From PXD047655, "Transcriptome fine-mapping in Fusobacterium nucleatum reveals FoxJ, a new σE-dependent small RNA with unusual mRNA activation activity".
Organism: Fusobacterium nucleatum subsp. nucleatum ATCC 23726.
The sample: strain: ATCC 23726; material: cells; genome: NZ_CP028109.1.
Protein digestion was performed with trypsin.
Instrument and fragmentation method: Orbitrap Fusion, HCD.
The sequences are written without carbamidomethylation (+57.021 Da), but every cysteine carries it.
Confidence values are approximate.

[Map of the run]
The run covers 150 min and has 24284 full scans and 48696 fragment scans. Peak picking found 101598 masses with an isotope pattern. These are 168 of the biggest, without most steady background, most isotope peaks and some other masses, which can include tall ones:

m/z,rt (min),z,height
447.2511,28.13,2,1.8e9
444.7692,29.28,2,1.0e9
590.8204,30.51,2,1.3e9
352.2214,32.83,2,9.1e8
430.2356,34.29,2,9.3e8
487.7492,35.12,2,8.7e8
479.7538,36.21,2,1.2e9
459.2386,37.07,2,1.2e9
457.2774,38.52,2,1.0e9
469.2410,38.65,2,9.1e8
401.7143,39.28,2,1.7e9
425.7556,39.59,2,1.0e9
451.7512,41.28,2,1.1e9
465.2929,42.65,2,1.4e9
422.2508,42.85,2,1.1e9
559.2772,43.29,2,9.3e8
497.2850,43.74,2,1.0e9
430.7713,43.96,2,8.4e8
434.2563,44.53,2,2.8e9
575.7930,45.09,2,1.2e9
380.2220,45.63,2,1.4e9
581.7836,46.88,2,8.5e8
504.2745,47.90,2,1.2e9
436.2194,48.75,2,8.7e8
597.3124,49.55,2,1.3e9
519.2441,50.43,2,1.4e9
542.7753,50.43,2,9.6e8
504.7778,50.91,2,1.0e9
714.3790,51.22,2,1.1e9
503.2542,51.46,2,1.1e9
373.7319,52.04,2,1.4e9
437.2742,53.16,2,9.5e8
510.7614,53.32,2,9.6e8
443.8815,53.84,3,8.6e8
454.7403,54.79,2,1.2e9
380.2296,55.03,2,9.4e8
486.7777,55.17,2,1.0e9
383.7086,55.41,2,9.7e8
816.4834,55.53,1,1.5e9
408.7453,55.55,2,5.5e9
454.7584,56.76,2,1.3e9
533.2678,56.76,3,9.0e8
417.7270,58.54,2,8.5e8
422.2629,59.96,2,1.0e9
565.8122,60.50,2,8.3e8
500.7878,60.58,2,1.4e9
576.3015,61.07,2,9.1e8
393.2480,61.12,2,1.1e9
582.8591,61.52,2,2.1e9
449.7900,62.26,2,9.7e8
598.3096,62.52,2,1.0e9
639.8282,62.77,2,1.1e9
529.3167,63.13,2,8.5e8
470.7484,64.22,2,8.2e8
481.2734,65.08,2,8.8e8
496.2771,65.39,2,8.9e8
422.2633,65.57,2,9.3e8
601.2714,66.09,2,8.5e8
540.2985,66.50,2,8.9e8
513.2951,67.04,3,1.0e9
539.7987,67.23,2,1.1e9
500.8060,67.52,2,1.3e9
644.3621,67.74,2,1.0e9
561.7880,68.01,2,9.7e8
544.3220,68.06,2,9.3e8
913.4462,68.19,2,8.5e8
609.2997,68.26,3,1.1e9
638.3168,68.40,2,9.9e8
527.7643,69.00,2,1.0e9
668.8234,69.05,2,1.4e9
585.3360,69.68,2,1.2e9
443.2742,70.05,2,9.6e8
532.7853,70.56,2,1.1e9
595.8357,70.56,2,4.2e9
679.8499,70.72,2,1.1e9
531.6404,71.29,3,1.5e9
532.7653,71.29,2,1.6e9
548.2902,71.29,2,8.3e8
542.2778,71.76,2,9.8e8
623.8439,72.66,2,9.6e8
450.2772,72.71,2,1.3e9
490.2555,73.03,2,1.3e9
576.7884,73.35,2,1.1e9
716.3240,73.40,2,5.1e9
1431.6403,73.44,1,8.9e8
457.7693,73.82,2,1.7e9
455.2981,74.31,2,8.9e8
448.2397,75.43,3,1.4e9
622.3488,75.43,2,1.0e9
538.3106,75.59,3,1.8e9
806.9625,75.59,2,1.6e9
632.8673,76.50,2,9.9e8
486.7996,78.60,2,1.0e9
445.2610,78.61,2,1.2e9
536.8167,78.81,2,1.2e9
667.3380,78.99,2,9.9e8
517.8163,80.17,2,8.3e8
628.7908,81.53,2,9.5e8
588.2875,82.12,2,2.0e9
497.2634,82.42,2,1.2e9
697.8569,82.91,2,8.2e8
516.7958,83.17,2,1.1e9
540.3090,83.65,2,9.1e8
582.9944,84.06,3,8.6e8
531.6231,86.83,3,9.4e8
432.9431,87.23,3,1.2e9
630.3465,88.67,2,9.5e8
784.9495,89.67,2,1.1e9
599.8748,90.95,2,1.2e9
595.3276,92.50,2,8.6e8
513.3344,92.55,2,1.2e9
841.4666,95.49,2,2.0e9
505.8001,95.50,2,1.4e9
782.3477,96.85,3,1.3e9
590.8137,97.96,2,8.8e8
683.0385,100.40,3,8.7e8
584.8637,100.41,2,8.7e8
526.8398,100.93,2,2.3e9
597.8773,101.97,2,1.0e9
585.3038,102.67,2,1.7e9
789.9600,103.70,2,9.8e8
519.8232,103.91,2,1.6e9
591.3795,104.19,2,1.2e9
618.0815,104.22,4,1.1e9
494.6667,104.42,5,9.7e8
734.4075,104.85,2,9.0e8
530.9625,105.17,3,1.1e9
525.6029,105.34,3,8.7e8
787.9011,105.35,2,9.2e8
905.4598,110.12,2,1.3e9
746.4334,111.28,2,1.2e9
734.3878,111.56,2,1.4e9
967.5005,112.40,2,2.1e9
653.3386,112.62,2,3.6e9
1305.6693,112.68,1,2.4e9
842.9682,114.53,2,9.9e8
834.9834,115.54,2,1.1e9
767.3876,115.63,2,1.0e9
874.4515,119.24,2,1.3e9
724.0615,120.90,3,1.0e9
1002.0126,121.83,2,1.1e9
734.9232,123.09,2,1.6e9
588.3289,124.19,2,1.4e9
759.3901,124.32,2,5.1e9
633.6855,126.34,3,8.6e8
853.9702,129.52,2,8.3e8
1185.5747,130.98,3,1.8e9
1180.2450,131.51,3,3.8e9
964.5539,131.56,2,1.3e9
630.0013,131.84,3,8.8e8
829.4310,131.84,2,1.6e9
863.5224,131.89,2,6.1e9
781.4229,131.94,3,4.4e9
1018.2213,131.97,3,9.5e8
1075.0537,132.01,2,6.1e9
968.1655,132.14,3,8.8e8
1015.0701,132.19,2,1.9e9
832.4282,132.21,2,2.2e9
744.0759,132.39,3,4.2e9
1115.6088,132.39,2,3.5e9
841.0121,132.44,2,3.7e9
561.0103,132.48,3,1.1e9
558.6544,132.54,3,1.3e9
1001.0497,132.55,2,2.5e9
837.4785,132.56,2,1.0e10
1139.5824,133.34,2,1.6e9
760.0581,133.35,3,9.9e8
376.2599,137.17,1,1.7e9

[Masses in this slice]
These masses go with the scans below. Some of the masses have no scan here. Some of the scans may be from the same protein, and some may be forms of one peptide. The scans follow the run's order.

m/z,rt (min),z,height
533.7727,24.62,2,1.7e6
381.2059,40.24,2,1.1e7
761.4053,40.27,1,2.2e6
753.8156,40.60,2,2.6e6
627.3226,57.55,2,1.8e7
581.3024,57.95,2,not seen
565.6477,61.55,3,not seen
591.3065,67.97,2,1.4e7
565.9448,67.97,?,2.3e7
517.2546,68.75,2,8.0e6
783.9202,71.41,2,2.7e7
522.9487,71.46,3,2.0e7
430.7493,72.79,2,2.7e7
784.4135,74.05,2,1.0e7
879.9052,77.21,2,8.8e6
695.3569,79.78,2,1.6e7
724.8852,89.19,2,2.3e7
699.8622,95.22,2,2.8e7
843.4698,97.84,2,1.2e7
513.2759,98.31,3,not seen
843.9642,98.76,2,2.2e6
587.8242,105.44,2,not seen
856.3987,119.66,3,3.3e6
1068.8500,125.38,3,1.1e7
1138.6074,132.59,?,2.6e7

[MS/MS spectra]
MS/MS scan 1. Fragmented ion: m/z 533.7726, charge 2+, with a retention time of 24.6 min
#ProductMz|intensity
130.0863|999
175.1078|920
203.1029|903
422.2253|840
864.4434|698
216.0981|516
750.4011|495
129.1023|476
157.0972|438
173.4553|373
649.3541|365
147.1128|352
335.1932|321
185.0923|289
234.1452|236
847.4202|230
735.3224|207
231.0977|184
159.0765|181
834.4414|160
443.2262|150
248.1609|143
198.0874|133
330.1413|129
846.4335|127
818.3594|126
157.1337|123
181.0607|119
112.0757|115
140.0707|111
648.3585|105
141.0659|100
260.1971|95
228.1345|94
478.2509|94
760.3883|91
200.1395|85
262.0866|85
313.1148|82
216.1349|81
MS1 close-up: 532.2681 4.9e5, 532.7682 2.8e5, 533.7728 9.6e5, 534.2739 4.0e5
Candidate: TTNTNISTSK, confident
What each peak is: y1-17 = 130.0863; a2 = 175.1078; b2 = 203.1029; y4 = 422.2253; y8 = 864.4434; internal TN = 216.0981; y7 = 750.4011; y1-18 = 129.1023; y6 = 649.3541; y1 = 147.1128; y3 = 335.1932; b2-18 = 185.0923; y2 = 234.1452; y8-17 = 847.4202; internal NTNI = 443.2262; internal TN-18 = 198.0874; internal NTN = 330.1413; y8-18 = 846.4335; internal NI = 228.1345; internal NI-28 = 200.1395; y2-18 = 216.1349

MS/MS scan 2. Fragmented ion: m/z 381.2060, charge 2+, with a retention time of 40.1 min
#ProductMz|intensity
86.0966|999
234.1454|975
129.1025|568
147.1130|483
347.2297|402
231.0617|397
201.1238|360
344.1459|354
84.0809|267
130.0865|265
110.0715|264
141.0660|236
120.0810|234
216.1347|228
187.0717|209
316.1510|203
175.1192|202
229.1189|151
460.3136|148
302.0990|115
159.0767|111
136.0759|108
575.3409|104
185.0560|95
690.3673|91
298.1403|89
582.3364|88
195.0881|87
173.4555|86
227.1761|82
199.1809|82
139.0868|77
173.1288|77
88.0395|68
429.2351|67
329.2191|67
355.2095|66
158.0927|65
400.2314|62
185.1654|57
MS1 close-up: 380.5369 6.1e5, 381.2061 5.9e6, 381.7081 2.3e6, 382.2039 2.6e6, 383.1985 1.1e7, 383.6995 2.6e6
Candidate: AN[Deamidated]DILSK, confident
What each peak is: imm L/I = 86.0966; y2 = 234.1454; y1-18 = 129.1025; y1 = 147.1130; y3 = 347.2297; internal N[Deamidated]D = 231.0617; internal LS = 201.1238; internal N[Deamidated]DI = 344.1459; imm K-17 = 84.0809; y1-17 = 130.0865; y2-18 = 216.1347; b2 = 187.0717; internal DI = 229.1189; y4 = 460.3136; b3 = 302.0990; a2 = 159.0767; y5 = 575.3409; y6 = 690.3673; internal IL = 227.1761; internal IL-28 = 199.1809; internal LS-28 = 173.1288; imm D = 88.0395; internal DILS = 429.2351; y3-18 = 329.2191

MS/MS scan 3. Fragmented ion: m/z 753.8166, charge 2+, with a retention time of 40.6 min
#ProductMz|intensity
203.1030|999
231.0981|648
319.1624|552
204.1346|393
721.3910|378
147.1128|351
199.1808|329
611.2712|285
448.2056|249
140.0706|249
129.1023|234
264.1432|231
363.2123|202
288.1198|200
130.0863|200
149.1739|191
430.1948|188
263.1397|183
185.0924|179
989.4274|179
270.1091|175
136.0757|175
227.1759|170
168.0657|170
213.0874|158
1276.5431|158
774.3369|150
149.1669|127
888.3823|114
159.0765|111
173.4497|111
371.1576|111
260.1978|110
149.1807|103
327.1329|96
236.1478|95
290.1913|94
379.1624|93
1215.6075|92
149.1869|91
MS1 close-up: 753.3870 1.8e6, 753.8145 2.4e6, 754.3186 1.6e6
Candidate: TEGTETNYYEN[Deamidated]GK, confident
What each peak is: a2 = 203.1030; b2 = 231.0981; y3 = 319.1624; y2 = 204.1346; y1 = 147.1128; y5 = 611.2712; y4 = 448.2056; y1-18 = 129.1023; b3 = 288.1198; y1-17 = 130.0863; y4-18 = 430.1948; y8 = 989.4274; b3-18 = 270.1091; imm Y = 136.0757; b2-18 = 213.0874; y11 = 1276.5431; y6 = 774.3369; y7 = 888.3823; internal GT = 159.0765; b4-18 = 371.1576; internal YY = 327.1329; y6-17^2 = 379.1624

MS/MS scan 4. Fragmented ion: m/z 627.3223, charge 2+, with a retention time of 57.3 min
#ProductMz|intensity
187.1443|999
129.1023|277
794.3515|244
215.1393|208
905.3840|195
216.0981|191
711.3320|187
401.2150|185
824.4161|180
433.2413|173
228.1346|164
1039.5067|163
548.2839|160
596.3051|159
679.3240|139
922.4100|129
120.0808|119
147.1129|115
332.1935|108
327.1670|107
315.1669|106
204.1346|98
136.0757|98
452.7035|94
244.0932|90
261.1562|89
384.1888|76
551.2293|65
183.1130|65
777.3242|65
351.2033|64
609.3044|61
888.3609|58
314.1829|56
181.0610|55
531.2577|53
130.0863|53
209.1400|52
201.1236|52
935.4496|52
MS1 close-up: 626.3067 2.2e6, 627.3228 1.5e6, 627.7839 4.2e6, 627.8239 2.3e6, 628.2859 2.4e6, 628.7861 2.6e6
Candidate: TLSQLDYTQGK, confident
What each peak is: a2 = 187.1443; y1-18 = 129.1023; b2 = 215.1393; internal SQ = 216.0981; y6 = 711.3320; y7 = 824.4161; y4 = 433.2413; y9 = 1039.5067; y5 = 596.3051; y1 = 147.1129; y3 = 332.1935; y3-17 = 315.1669; y2 = 204.1346; imm Y = 136.0757; internal LS-18 = 183.1130; y3-18 = 314.1829; y1-17 = 130.0863; internal LS = 201.1236; y8-17 = 935.4496

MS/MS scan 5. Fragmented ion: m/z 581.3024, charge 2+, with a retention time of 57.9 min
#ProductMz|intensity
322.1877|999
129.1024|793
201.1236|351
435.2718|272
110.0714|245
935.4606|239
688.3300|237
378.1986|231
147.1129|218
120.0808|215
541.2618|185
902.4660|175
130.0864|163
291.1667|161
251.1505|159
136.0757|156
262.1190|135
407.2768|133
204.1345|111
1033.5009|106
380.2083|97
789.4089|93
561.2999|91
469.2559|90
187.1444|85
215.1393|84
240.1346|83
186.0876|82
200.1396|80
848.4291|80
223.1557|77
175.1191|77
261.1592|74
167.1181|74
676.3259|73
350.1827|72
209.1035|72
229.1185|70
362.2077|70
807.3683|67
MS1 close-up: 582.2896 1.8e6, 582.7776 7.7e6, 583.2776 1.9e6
Candidate: KMTIFYSSGK, confident
What each peak is: y1-18 = 129.1024; y6 = 688.3300; y4 = 378.1986; y1 = 147.1129; imm F = 120.0808; y5 = 541.2618; y8 = 902.4660; y1-17 = 130.0864; y3 = 291.1667; imm Y = 136.0757; y2 = 204.1345; y9 = 1033.5009; internal TIF = 362.2077

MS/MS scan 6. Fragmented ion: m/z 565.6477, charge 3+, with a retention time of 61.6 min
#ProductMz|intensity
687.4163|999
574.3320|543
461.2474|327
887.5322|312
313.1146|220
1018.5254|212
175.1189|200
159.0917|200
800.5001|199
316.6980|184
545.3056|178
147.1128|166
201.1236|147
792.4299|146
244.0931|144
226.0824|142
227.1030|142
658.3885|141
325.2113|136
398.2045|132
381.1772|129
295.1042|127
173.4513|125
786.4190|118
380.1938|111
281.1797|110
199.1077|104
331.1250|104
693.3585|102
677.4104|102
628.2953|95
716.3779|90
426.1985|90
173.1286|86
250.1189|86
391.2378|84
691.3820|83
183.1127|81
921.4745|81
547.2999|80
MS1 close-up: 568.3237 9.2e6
Candidate: KHLNALPETSNVMLK, fairly confident
What each peak is: y9 = 1018.5254; y1 = 147.1128; y7 = 792.4299; b6 = 677.4104; y3 = 391.2378; y6 = 691.3820; y8 = 921.4745; b5-17 = 547.2999

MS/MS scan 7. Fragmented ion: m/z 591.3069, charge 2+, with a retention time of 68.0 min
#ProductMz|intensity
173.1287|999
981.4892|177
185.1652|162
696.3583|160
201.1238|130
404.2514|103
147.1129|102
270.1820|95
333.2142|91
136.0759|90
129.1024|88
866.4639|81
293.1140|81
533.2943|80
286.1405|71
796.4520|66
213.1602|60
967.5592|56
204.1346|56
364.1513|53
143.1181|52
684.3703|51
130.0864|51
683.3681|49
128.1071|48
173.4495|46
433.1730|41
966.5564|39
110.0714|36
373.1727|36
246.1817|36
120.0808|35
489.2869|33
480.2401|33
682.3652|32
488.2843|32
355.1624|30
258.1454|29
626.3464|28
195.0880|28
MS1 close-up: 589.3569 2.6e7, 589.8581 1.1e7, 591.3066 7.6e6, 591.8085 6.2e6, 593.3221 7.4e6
Candidate: SIDGIYEASVK, confident
What each peak is: a2 = 173.1287; y9 = 981.4892; y6 = 696.3583; b2 = 201.1238; y4 = 404.2514; y1 = 147.1129; y3 = 333.2142; imm Y = 136.0759; y1-18 = 129.1024; y8 = 866.4639; internal YE = 293.1140; y5 = 533.2943; internal IDG = 286.1405; internal YEA = 364.1513; y1-17 = 130.0864; b4 = 373.1727; y2 = 246.1817; b4-18 = 355.1624; y5-18^2 = 258.1454

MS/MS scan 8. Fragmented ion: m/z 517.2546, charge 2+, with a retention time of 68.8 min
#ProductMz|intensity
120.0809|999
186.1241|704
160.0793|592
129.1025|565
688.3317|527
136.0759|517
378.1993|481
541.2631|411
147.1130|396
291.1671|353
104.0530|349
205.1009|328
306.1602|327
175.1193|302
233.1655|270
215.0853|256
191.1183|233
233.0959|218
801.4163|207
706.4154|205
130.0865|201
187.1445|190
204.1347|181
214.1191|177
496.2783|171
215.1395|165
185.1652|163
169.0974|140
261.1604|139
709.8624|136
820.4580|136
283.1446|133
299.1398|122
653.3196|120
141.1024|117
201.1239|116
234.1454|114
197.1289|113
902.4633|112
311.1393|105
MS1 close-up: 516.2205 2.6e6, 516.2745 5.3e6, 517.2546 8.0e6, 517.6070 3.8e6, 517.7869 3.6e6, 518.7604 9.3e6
Relative to scan 5, this peptide measures about 128.10 Da lighter. Shared peaks include that scan's y1, y2, y3, y4, y5, y6 and y8.
Candidate: MTIFYSSGK, confident
What each peak is: imm F = 120.0809; y2-18 = 186.1241; y1-18 = 129.1025; y6 = 688.3317; imm Y = 136.0759; y4 = 378.1993; y5 = 541.2631; y1 = 147.1130; y3 = 291.1671; imm M = 104.0530; a2 = 205.1009; internal IF-28 = 233.1655; b2-18 = 215.0853; b2 = 233.0959; y7 = 801.4163; y1-17 = 130.0865; internal TI-28 = 187.1445; y2 = 204.1347; internal TI = 215.1395; internal IF = 261.1604; internal FY-28 = 283.1446; internal TI-18 = 197.1289; y8 = 902.4633; internal FY = 311.1393

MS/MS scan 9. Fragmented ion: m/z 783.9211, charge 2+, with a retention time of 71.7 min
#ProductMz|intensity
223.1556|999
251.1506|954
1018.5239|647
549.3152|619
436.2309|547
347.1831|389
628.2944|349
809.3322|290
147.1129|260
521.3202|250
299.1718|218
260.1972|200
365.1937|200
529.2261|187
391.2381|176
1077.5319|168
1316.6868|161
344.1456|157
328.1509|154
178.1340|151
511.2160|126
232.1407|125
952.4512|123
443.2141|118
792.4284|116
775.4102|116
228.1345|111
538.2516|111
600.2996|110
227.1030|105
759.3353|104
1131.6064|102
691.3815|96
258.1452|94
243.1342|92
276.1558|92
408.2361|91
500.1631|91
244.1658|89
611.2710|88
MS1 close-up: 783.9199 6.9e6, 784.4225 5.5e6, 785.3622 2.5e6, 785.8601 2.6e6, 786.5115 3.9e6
Against scan 6, the neutral mass is about 128.09 Da lighter. Recurring here: that scan's y1, y3, y6, y7 and y9. Moved by the same mass: that scan's b6 to 549.3152 (b5 here).
Candidate: HLNALPETSNVMLK, confident
What each peak is: a2 = 223.1556; b2 = 251.1506; y9 = 1018.5239; b5 = 549.3152; b4 = 436.2309; b3-18 = 347.1831; internal PETSNV = 628.2944; y1 = 147.1129; a5 = 521.3202; internal LNA = 299.1718; y2 = 260.1972; b3 = 365.1937; internal PETSN = 529.2261; y3 = 391.2381; b10 = 1077.5319; y12 = 1316.6868; internal PET = 328.1509; y7 = 792.4284; b7 = 775.4102; internal LN = 228.1345; internal PE = 227.1030; y10 = 1131.6064; y6 = 691.3815; a4 = 408.2361

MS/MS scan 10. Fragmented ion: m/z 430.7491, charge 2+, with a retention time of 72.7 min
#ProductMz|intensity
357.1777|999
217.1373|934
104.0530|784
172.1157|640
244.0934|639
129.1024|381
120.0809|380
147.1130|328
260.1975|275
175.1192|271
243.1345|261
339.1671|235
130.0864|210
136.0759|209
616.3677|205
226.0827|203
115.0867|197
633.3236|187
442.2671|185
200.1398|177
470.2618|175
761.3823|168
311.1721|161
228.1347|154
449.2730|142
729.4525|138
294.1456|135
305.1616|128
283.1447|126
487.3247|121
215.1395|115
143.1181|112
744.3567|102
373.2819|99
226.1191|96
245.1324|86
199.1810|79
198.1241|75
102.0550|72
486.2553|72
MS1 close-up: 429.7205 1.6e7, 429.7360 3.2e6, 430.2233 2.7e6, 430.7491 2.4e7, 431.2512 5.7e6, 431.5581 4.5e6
Candidate: MLENLIK, confident
What each peak is: internal LEN = 357.1777; a2 = 217.1373; imm M = 104.0530; y1-18 = 129.1024; y1 = 147.1130; y2 = 260.1975; internal LEN-18 = 339.1671; y1-17 = 130.0864; y5 = 616.3677; internal LENL = 470.2618; y6 = 729.4525; y4 = 487.3247; y3 = 373.2819; b2 = 245.1324; imm E = 102.0550

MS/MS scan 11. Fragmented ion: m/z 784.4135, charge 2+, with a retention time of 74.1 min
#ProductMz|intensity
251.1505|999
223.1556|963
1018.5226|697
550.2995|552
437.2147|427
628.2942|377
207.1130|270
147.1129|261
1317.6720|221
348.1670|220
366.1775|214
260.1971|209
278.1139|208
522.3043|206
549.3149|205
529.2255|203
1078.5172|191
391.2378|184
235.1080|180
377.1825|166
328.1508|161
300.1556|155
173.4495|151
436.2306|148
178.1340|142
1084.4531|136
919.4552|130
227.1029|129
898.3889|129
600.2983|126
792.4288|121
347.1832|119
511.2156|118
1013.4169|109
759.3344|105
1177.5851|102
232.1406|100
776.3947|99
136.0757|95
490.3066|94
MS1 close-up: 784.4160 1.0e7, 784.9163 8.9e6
Against scan 9, the neutral mass is about 0.98 Da heavier. Recurring here: that scan's b2, y1, y2, y3, y7 and y9. Moved by the same mass: that scan's b3 to 366.1775, b4 to 437.2147, b5 to 550.2995, b7 to 776.3947, b10 to 1078.5172.
Candidate: HLN[Deamidated]ALPETSNVMLK, confident
What each peak is: b2 = 251.1505; a2 = 223.1556; y9 = 1018.5226; b5 = 550.2995; b4 = 437.2147; internal PETSNV = 628.2942; y1 = 147.1129; y12 = 1317.6720; b3-18 = 348.1670; b3 = 366.1775; y2 = 260.1971; a5 = 522.3043; internal PETSN = 529.2255; b10 = 1078.5172; y3 = 391.2378; internal PET = 328.1508; internal LN[Deamidated]A = 300.1556; internal PE = 227.1029; y7 = 792.4288; b11 = 1177.5851; b7 = 776.3947; y4 = 490.3066

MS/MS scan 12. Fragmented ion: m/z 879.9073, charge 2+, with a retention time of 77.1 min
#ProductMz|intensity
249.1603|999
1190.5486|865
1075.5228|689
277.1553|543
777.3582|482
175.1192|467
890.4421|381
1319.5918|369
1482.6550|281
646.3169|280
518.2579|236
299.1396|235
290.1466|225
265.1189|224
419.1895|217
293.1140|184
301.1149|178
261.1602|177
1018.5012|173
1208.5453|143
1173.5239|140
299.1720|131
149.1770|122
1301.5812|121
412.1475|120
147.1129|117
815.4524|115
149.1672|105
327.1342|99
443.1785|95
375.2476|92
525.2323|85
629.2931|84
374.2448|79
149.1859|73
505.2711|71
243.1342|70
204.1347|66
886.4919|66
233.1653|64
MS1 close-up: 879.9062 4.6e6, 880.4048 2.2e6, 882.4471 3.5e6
Candidate: IYYEN[Deamidated]GQLMQVEDR, confident
What each peak is: a2 = 249.1603; y10 = 1190.5486; y9 = 1075.5228; b2 = 277.1553; y6 = 777.3582; y1 = 175.1192; y7 = 890.4421; y11 = 1319.5918; y12 = 1482.6550; y5 = 646.3169; y4 = 518.2579; internal YY-28 = 299.1396; y2 = 290.1466; internal YE-28 = 265.1189; y3 = 419.1895; internal YE = 293.1140; internal N[Deamidated]GQ = 301.1149; y8 = 1018.5012; y10-17 = 1173.5239; internal GQL = 299.1720; y11-18 = 1301.5812; internal YY = 327.1342; y5-17 = 629.2931

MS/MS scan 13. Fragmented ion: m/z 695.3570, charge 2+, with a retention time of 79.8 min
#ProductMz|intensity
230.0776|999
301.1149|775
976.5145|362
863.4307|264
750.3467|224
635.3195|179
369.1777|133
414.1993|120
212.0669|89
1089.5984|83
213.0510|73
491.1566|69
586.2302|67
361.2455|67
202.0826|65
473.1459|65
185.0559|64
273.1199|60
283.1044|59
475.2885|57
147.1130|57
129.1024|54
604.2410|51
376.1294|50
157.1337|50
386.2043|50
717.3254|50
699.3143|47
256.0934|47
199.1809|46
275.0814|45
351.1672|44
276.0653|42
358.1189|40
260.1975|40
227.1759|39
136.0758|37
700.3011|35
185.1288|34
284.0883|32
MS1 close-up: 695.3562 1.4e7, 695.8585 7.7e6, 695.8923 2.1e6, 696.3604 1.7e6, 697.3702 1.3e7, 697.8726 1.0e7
Candidate: DNAILLDCNTLK, confident
What each peak is: b2 = 230.0776; b3 = 301.1149; y8 = 976.5145; y7 = 863.4307; y6 = 750.3467; y5 = 635.3195; b4 = 414.1993; b2-18 = 212.0669; y9 = 1089.5984; b2-17 = 213.0510; internal DCNT = 491.1566; y3 = 361.2455; a2 = 202.0826; a3 = 273.1199; b3-18 = 283.1044; y4 = 475.2885; y1 = 147.1130; y1-18 = 129.1024; internal CNT = 376.1294; internal AI-28 = 157.1337; a4 = 386.2043; internal IL-28 = 199.1809; internal CN = 275.0814; internal DC = 276.0653; internal CNT-18 = 358.1189; y2 = 260.1975; internal IL = 227.1759; internal AI = 185.1288; b3-17 = 284.0883

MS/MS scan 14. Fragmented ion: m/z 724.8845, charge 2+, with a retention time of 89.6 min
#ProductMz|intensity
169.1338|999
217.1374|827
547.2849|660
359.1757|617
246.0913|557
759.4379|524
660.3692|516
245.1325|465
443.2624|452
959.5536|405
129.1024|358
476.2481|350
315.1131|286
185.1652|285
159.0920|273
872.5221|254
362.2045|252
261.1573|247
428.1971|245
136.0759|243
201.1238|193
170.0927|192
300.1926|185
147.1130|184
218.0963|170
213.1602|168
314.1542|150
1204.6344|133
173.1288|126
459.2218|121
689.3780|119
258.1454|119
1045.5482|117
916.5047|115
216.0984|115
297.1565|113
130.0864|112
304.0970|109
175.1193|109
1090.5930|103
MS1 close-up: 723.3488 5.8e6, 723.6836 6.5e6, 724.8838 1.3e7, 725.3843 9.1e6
Candidate: LMNMSIVIANTNK, confident
What each peak is: a2 = 217.1374; y5 = 547.2849; b3 = 359.1757; internal MN = 246.0913; y7 = 759.4379; y6 = 660.3692; b2 = 245.1325; y9 = 959.5536; y1-18 = 129.1024; y4 = 476.2481; internal IV-28 = 185.1652; y8 = 872.5221; y3 = 362.2045; y2 = 261.1573; internal SI = 201.1238; internal SIV = 300.1926; y1 = 147.1130; internal MN-28 = 218.0963; internal IV = 213.1602; y11 = 1204.6344; internal SI-28 = 173.1288; y4-17 = 459.2218; internal NT = 216.0984; y1-17 = 130.0864; y10 = 1090.5930

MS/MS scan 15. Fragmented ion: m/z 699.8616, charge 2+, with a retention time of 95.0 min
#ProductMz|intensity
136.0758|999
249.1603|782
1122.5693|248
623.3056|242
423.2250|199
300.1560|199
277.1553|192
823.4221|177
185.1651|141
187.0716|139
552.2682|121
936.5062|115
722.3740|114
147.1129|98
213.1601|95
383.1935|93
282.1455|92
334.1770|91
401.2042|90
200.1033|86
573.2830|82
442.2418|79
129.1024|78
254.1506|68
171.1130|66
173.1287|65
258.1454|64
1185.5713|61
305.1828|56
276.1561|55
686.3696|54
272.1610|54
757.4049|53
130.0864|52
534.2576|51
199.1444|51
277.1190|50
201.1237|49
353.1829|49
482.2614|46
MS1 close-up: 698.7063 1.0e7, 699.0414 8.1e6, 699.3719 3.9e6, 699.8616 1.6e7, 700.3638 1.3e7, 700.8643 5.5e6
Candidate: YLGELTVAEFEK, confident
What each peak is: imm Y = 136.0758; a2 = 249.1603; y10 = 1122.5693; y5 = 623.3056; y3 = 423.2250; b2 = 277.1553; y7 = 823.4221; y4 = 552.2682; y8 = 936.5062; y6 = 722.3740; y1 = 147.1129; b3 = 334.1770; internal GELT = 401.2042; y1-18 = 129.1024; internal TVA-18 = 254.1506; internal LG = 171.1130; internal TV-28 = 173.1287; y2-18 = 258.1454; y2 = 276.1561; internal TVA = 272.1610; y1-17 = 130.0864; y4-18 = 534.2576; internal EF = 277.1190; internal TV = 201.1237
Apparently also in the isolation window: EGLAQVVLVGNQEAIMHSAK (3+, m/z 698.71): b2 = 187.0716; b3 = 300.1560; y3 = 305.1828; y4 = 442.2418; y5 = 573.2830; y6 = 686.3696; y7 = 757.4049; y11 = 1185.5713

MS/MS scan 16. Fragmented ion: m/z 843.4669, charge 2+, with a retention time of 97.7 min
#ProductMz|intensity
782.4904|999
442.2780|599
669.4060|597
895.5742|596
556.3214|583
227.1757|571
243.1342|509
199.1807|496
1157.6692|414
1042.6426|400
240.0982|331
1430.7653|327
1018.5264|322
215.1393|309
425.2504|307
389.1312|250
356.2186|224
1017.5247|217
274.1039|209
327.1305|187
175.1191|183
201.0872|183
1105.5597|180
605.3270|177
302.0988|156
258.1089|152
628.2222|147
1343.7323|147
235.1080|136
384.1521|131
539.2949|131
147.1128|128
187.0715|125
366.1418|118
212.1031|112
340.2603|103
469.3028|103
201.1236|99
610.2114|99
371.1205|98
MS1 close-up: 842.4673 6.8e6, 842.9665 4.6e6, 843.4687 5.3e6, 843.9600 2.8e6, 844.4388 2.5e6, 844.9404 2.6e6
Candidate: ILLELSPSLDGTVNSK, fairly confident
What each peak is: b2 = 227.1757; a2 = 199.1807; internal LLE = 356.2186; y10 = 1017.5247; internal DGT = 274.1039; y6 = 605.3270; y1 = 147.1128; b3 = 340.2603; b4 = 469.3028

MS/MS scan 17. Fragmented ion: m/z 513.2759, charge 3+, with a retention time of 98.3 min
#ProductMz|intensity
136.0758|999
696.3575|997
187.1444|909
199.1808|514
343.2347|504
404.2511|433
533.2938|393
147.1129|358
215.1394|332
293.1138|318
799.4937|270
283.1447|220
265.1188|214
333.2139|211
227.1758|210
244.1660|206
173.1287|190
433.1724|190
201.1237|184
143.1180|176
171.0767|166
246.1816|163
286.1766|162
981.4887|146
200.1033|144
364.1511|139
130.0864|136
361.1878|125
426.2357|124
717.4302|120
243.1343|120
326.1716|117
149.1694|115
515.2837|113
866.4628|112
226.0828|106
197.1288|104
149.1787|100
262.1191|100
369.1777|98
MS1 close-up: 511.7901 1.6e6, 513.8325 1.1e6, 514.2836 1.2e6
Against scan 7, the neutral mass is about 356.21 Da heavier. The peaks in common include that scan's y1, y2, y3, y4, y5, y6, y8 and y9.
Candidate: TLAASIDGIYEASVK, confident
What each peak is: imm Y = 136.0758; y6 = 696.3575; a2 = 187.1444; y4 = 404.2511; y5 = 533.2938; y1 = 147.1129; b2 = 215.1394; internal YE = 293.1138; internal YE-28 = 265.1188; y3 = 333.2139; internal SI-28 = 173.1287; internal SI = 201.1237; y2 = 246.1816; b3 = 286.1766; y9 = 981.4887; internal YEA = 364.1511; y1-17 = 130.0864; b5-18 = 426.2357; y5-18 = 515.2837; y8 = 866.4628; b2-18 = 197.1288

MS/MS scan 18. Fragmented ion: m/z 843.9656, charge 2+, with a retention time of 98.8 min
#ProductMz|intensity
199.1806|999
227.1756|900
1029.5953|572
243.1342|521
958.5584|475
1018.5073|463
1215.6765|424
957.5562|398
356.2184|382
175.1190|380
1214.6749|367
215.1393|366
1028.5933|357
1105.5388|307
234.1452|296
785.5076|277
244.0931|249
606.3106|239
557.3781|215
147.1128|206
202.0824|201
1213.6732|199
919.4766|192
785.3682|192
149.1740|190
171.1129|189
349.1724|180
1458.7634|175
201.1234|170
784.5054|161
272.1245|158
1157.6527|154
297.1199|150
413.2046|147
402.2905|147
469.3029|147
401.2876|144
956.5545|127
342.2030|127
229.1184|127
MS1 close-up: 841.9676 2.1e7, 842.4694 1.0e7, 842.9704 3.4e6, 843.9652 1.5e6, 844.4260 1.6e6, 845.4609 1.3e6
Compared with scan 16, this peptide measures about 1.00 Da heavier. Shared peaks include that scan's b2, b4 and y1. Shifted by that mass: that scan's y6 to 606.3106, y10 to 1018.5073.
Candidate: ILLELSPSLDGTVN[Deamidated]SK, fairly confident
What each peak is: a2 = 199.1806; b2 = 227.1756; y10 = 1018.5073; internal LLE = 356.2184; y11 = 1105.5388; y2 = 234.1452; y6 = 606.3106; y1 = 147.1128; y3 = 349.1724; internal SPS = 272.1245; internal PSLD = 413.2046; b4 = 469.3029

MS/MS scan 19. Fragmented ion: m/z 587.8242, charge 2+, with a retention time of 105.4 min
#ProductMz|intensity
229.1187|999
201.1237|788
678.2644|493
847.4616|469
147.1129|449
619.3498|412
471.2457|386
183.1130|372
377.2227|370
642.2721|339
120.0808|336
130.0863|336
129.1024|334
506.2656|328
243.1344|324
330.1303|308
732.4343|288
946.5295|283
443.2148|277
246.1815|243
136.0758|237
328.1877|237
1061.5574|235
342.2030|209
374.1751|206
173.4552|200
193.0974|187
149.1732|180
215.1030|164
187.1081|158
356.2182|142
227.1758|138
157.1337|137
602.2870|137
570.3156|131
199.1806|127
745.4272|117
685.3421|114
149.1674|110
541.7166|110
Candidate: LDVDIIEMVK, confident
What each peak is: b2 = 229.1187; a2 = 201.1237; y7 = 847.4616; y1 = 147.1129; y5 = 619.3498; internal DIIE = 471.2457; y3 = 377.2227; y1-17 = 130.0863; y1-18 = 129.1024; y4 = 506.2656; internal IE = 243.1344; internal DVD = 330.1303; y6 = 732.4343; y8 = 946.5295; b4 = 443.2148; y2 = 246.1815; b3 = 328.1877; y9 = 1061.5574; internal DII = 342.2030; internal IEM = 374.1751; internal DV = 215.1030; internal DV-28 = 187.1081; internal IIE = 356.2182; internal II = 227.1758; internal II-28 = 199.1806

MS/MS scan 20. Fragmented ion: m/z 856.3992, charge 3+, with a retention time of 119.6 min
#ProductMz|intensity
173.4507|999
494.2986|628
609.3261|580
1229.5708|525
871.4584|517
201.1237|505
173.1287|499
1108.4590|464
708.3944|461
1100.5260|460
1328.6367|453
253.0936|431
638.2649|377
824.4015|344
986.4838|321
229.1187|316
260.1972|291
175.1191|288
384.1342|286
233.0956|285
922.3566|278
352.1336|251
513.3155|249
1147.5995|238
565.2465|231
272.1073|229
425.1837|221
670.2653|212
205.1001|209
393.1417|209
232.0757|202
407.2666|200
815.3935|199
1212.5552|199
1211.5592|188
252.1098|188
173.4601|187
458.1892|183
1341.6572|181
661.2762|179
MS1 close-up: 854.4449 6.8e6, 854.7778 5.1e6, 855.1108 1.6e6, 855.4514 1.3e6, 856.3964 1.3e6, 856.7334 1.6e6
Candidate: MTGAGFGGCTVSIVENDYVDSFIK, confident
What each peak is: y4 = 494.2986; y5 = 609.3261; y10 = 1229.5708; y7 = 871.4584; internal TV = 201.1237; internal TV-28 = 173.1287; b12-18 = 1108.4590; y6 = 708.3944; y9 = 1100.5260; y11 = 1328.6367; y8 = 986.4838; internal VE = 229.1187; y2 = 260.1972; b2 = 233.0956; b10-18 = 922.3566; b6 = 565.2465; b3-18 = 272.1073; a2 = 205.1001; internal NDY = 393.1417; y3 = 407.2666; y10-17 = 1212.5552; y10-18 = 1211.5592; internal VEND = 458.1892; b8-18 = 661.2762

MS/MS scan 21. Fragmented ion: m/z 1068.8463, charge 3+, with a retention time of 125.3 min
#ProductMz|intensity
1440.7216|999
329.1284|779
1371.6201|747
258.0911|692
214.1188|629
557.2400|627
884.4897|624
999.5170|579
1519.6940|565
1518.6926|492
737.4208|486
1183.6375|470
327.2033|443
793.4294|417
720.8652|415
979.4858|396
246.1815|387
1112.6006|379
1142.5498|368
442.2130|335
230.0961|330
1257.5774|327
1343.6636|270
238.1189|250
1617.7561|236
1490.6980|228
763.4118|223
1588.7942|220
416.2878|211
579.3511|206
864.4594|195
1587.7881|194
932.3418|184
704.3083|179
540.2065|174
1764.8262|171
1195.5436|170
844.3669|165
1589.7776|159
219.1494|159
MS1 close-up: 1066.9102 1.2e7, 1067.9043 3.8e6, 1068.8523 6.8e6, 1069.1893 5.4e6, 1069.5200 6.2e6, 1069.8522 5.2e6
Candidate: VNLIGEHTDYN[Deamidated]GGFVFPCALDFGTYAVVK, confident
What each peak is: y13 = 1440.7216; internal PCA = 329.1284; b13 = 1371.6201; internal PC = 258.0911; b2 = 214.1188; internal PCALD = 557.2400; y8 = 884.4897; y9 = 999.5170; b14 iso1 = 1519.6940; b14 = 1518.6926; y7 = 737.4208; y11 = 1183.6375; b3 = 327.2033; y13^2 = 720.8652; b9 = 979.4858; y2 = 246.1815; y10 = 1112.6006; b10 = 1142.5498; internal PCAL = 442.2130; internal PC-28 = 230.0961; b11 = 1257.5774; y12 = 1343.6636; b15 = 1617.7561; a14 = 1490.6980; b7 = 763.4118; y14 iso1 = 1588.7942; y4 = 416.2878; y5 = 579.3511; b8 = 864.4594; y14 = 1587.7881; internal PCALDF = 704.3083; b16 = 1764.8262

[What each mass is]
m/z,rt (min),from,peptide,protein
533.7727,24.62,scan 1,TTNTNISTSK,MORN repeat protein (D5RB13)
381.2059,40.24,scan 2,AN[Deamidated]DILSK,fda
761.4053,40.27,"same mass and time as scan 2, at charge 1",AN[Deamidated]DILSK,fda
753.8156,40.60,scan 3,TEGTETNYYEN[Deamidated]GK,MORN repeat protein (D5RB13)
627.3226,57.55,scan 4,TLSQLDYTQGK,MORN repeat protein (D5RB13)
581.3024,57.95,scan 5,KMTIFYSSGK,MORN repeat protein (D5RB13)
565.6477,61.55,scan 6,KHLNALPETSNVMLK,fda
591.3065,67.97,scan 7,SIDGIYEASVK,fda
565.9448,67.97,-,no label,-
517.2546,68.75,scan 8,MTIFYSSGK,MORN repeat protein (D5RB13)
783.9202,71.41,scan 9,HLNALPETSNVMLK,fda
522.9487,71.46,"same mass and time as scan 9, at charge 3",HLNALPETSNVMLK,fda
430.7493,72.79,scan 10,MLENLIK,galK
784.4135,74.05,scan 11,HLN[Deamidated]ALPETSNVMLK,fda
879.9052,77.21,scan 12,IYYEN[Deamidated]GQLMQVEDR,MORN repeat protein (D5RB13)
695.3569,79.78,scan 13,DNAILLDCNTLK,galK
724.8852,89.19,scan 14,LMNMSIVIANTNK,a variant or close relative of galK
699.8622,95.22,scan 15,YLGELTVAEFEK,a variant or close relative of galK
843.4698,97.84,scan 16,ILLELSPSLDGTVNSK,MORN repeat protein (D5RB13)
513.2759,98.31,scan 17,TLAASIDGIYEASVK,fda
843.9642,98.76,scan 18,ILLELSPSLDGTVN[Deamidated]SK,MORN repeat protein (D5RB13)
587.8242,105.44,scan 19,LDVDIIEMVK,galK
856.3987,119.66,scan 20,MTGAGFGGCTVSIVENDYVDSFIK,galK
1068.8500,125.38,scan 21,VNLIGEHTDYN[Deamidated]GGFVFPCALDFGTYAVVK,galK
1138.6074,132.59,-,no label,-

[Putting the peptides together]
- Scans 1, 3, 4, 5, 8, 12, 16 and 18: 7 peptides of MORN repeat protein (HMPREF0397_0398, D5RB13). These scans cover residues 34-43, 106-129, 150-159 and 247-276 of its 308 residues.
- Scans 2, 6, 7, 9, 11 and 17: 5 peptides of Fructose-bisphosphate aldolase class 1 (fda, Q8RGH3). These scans cover residues 199-213, 247-253 and 281-295 of its 295 residues.
- Scans 10, 13, 14, 15, 19, 20 and 21: 7 peptides of Galactokinase (galK, Q8RHD0) or of its close relatives.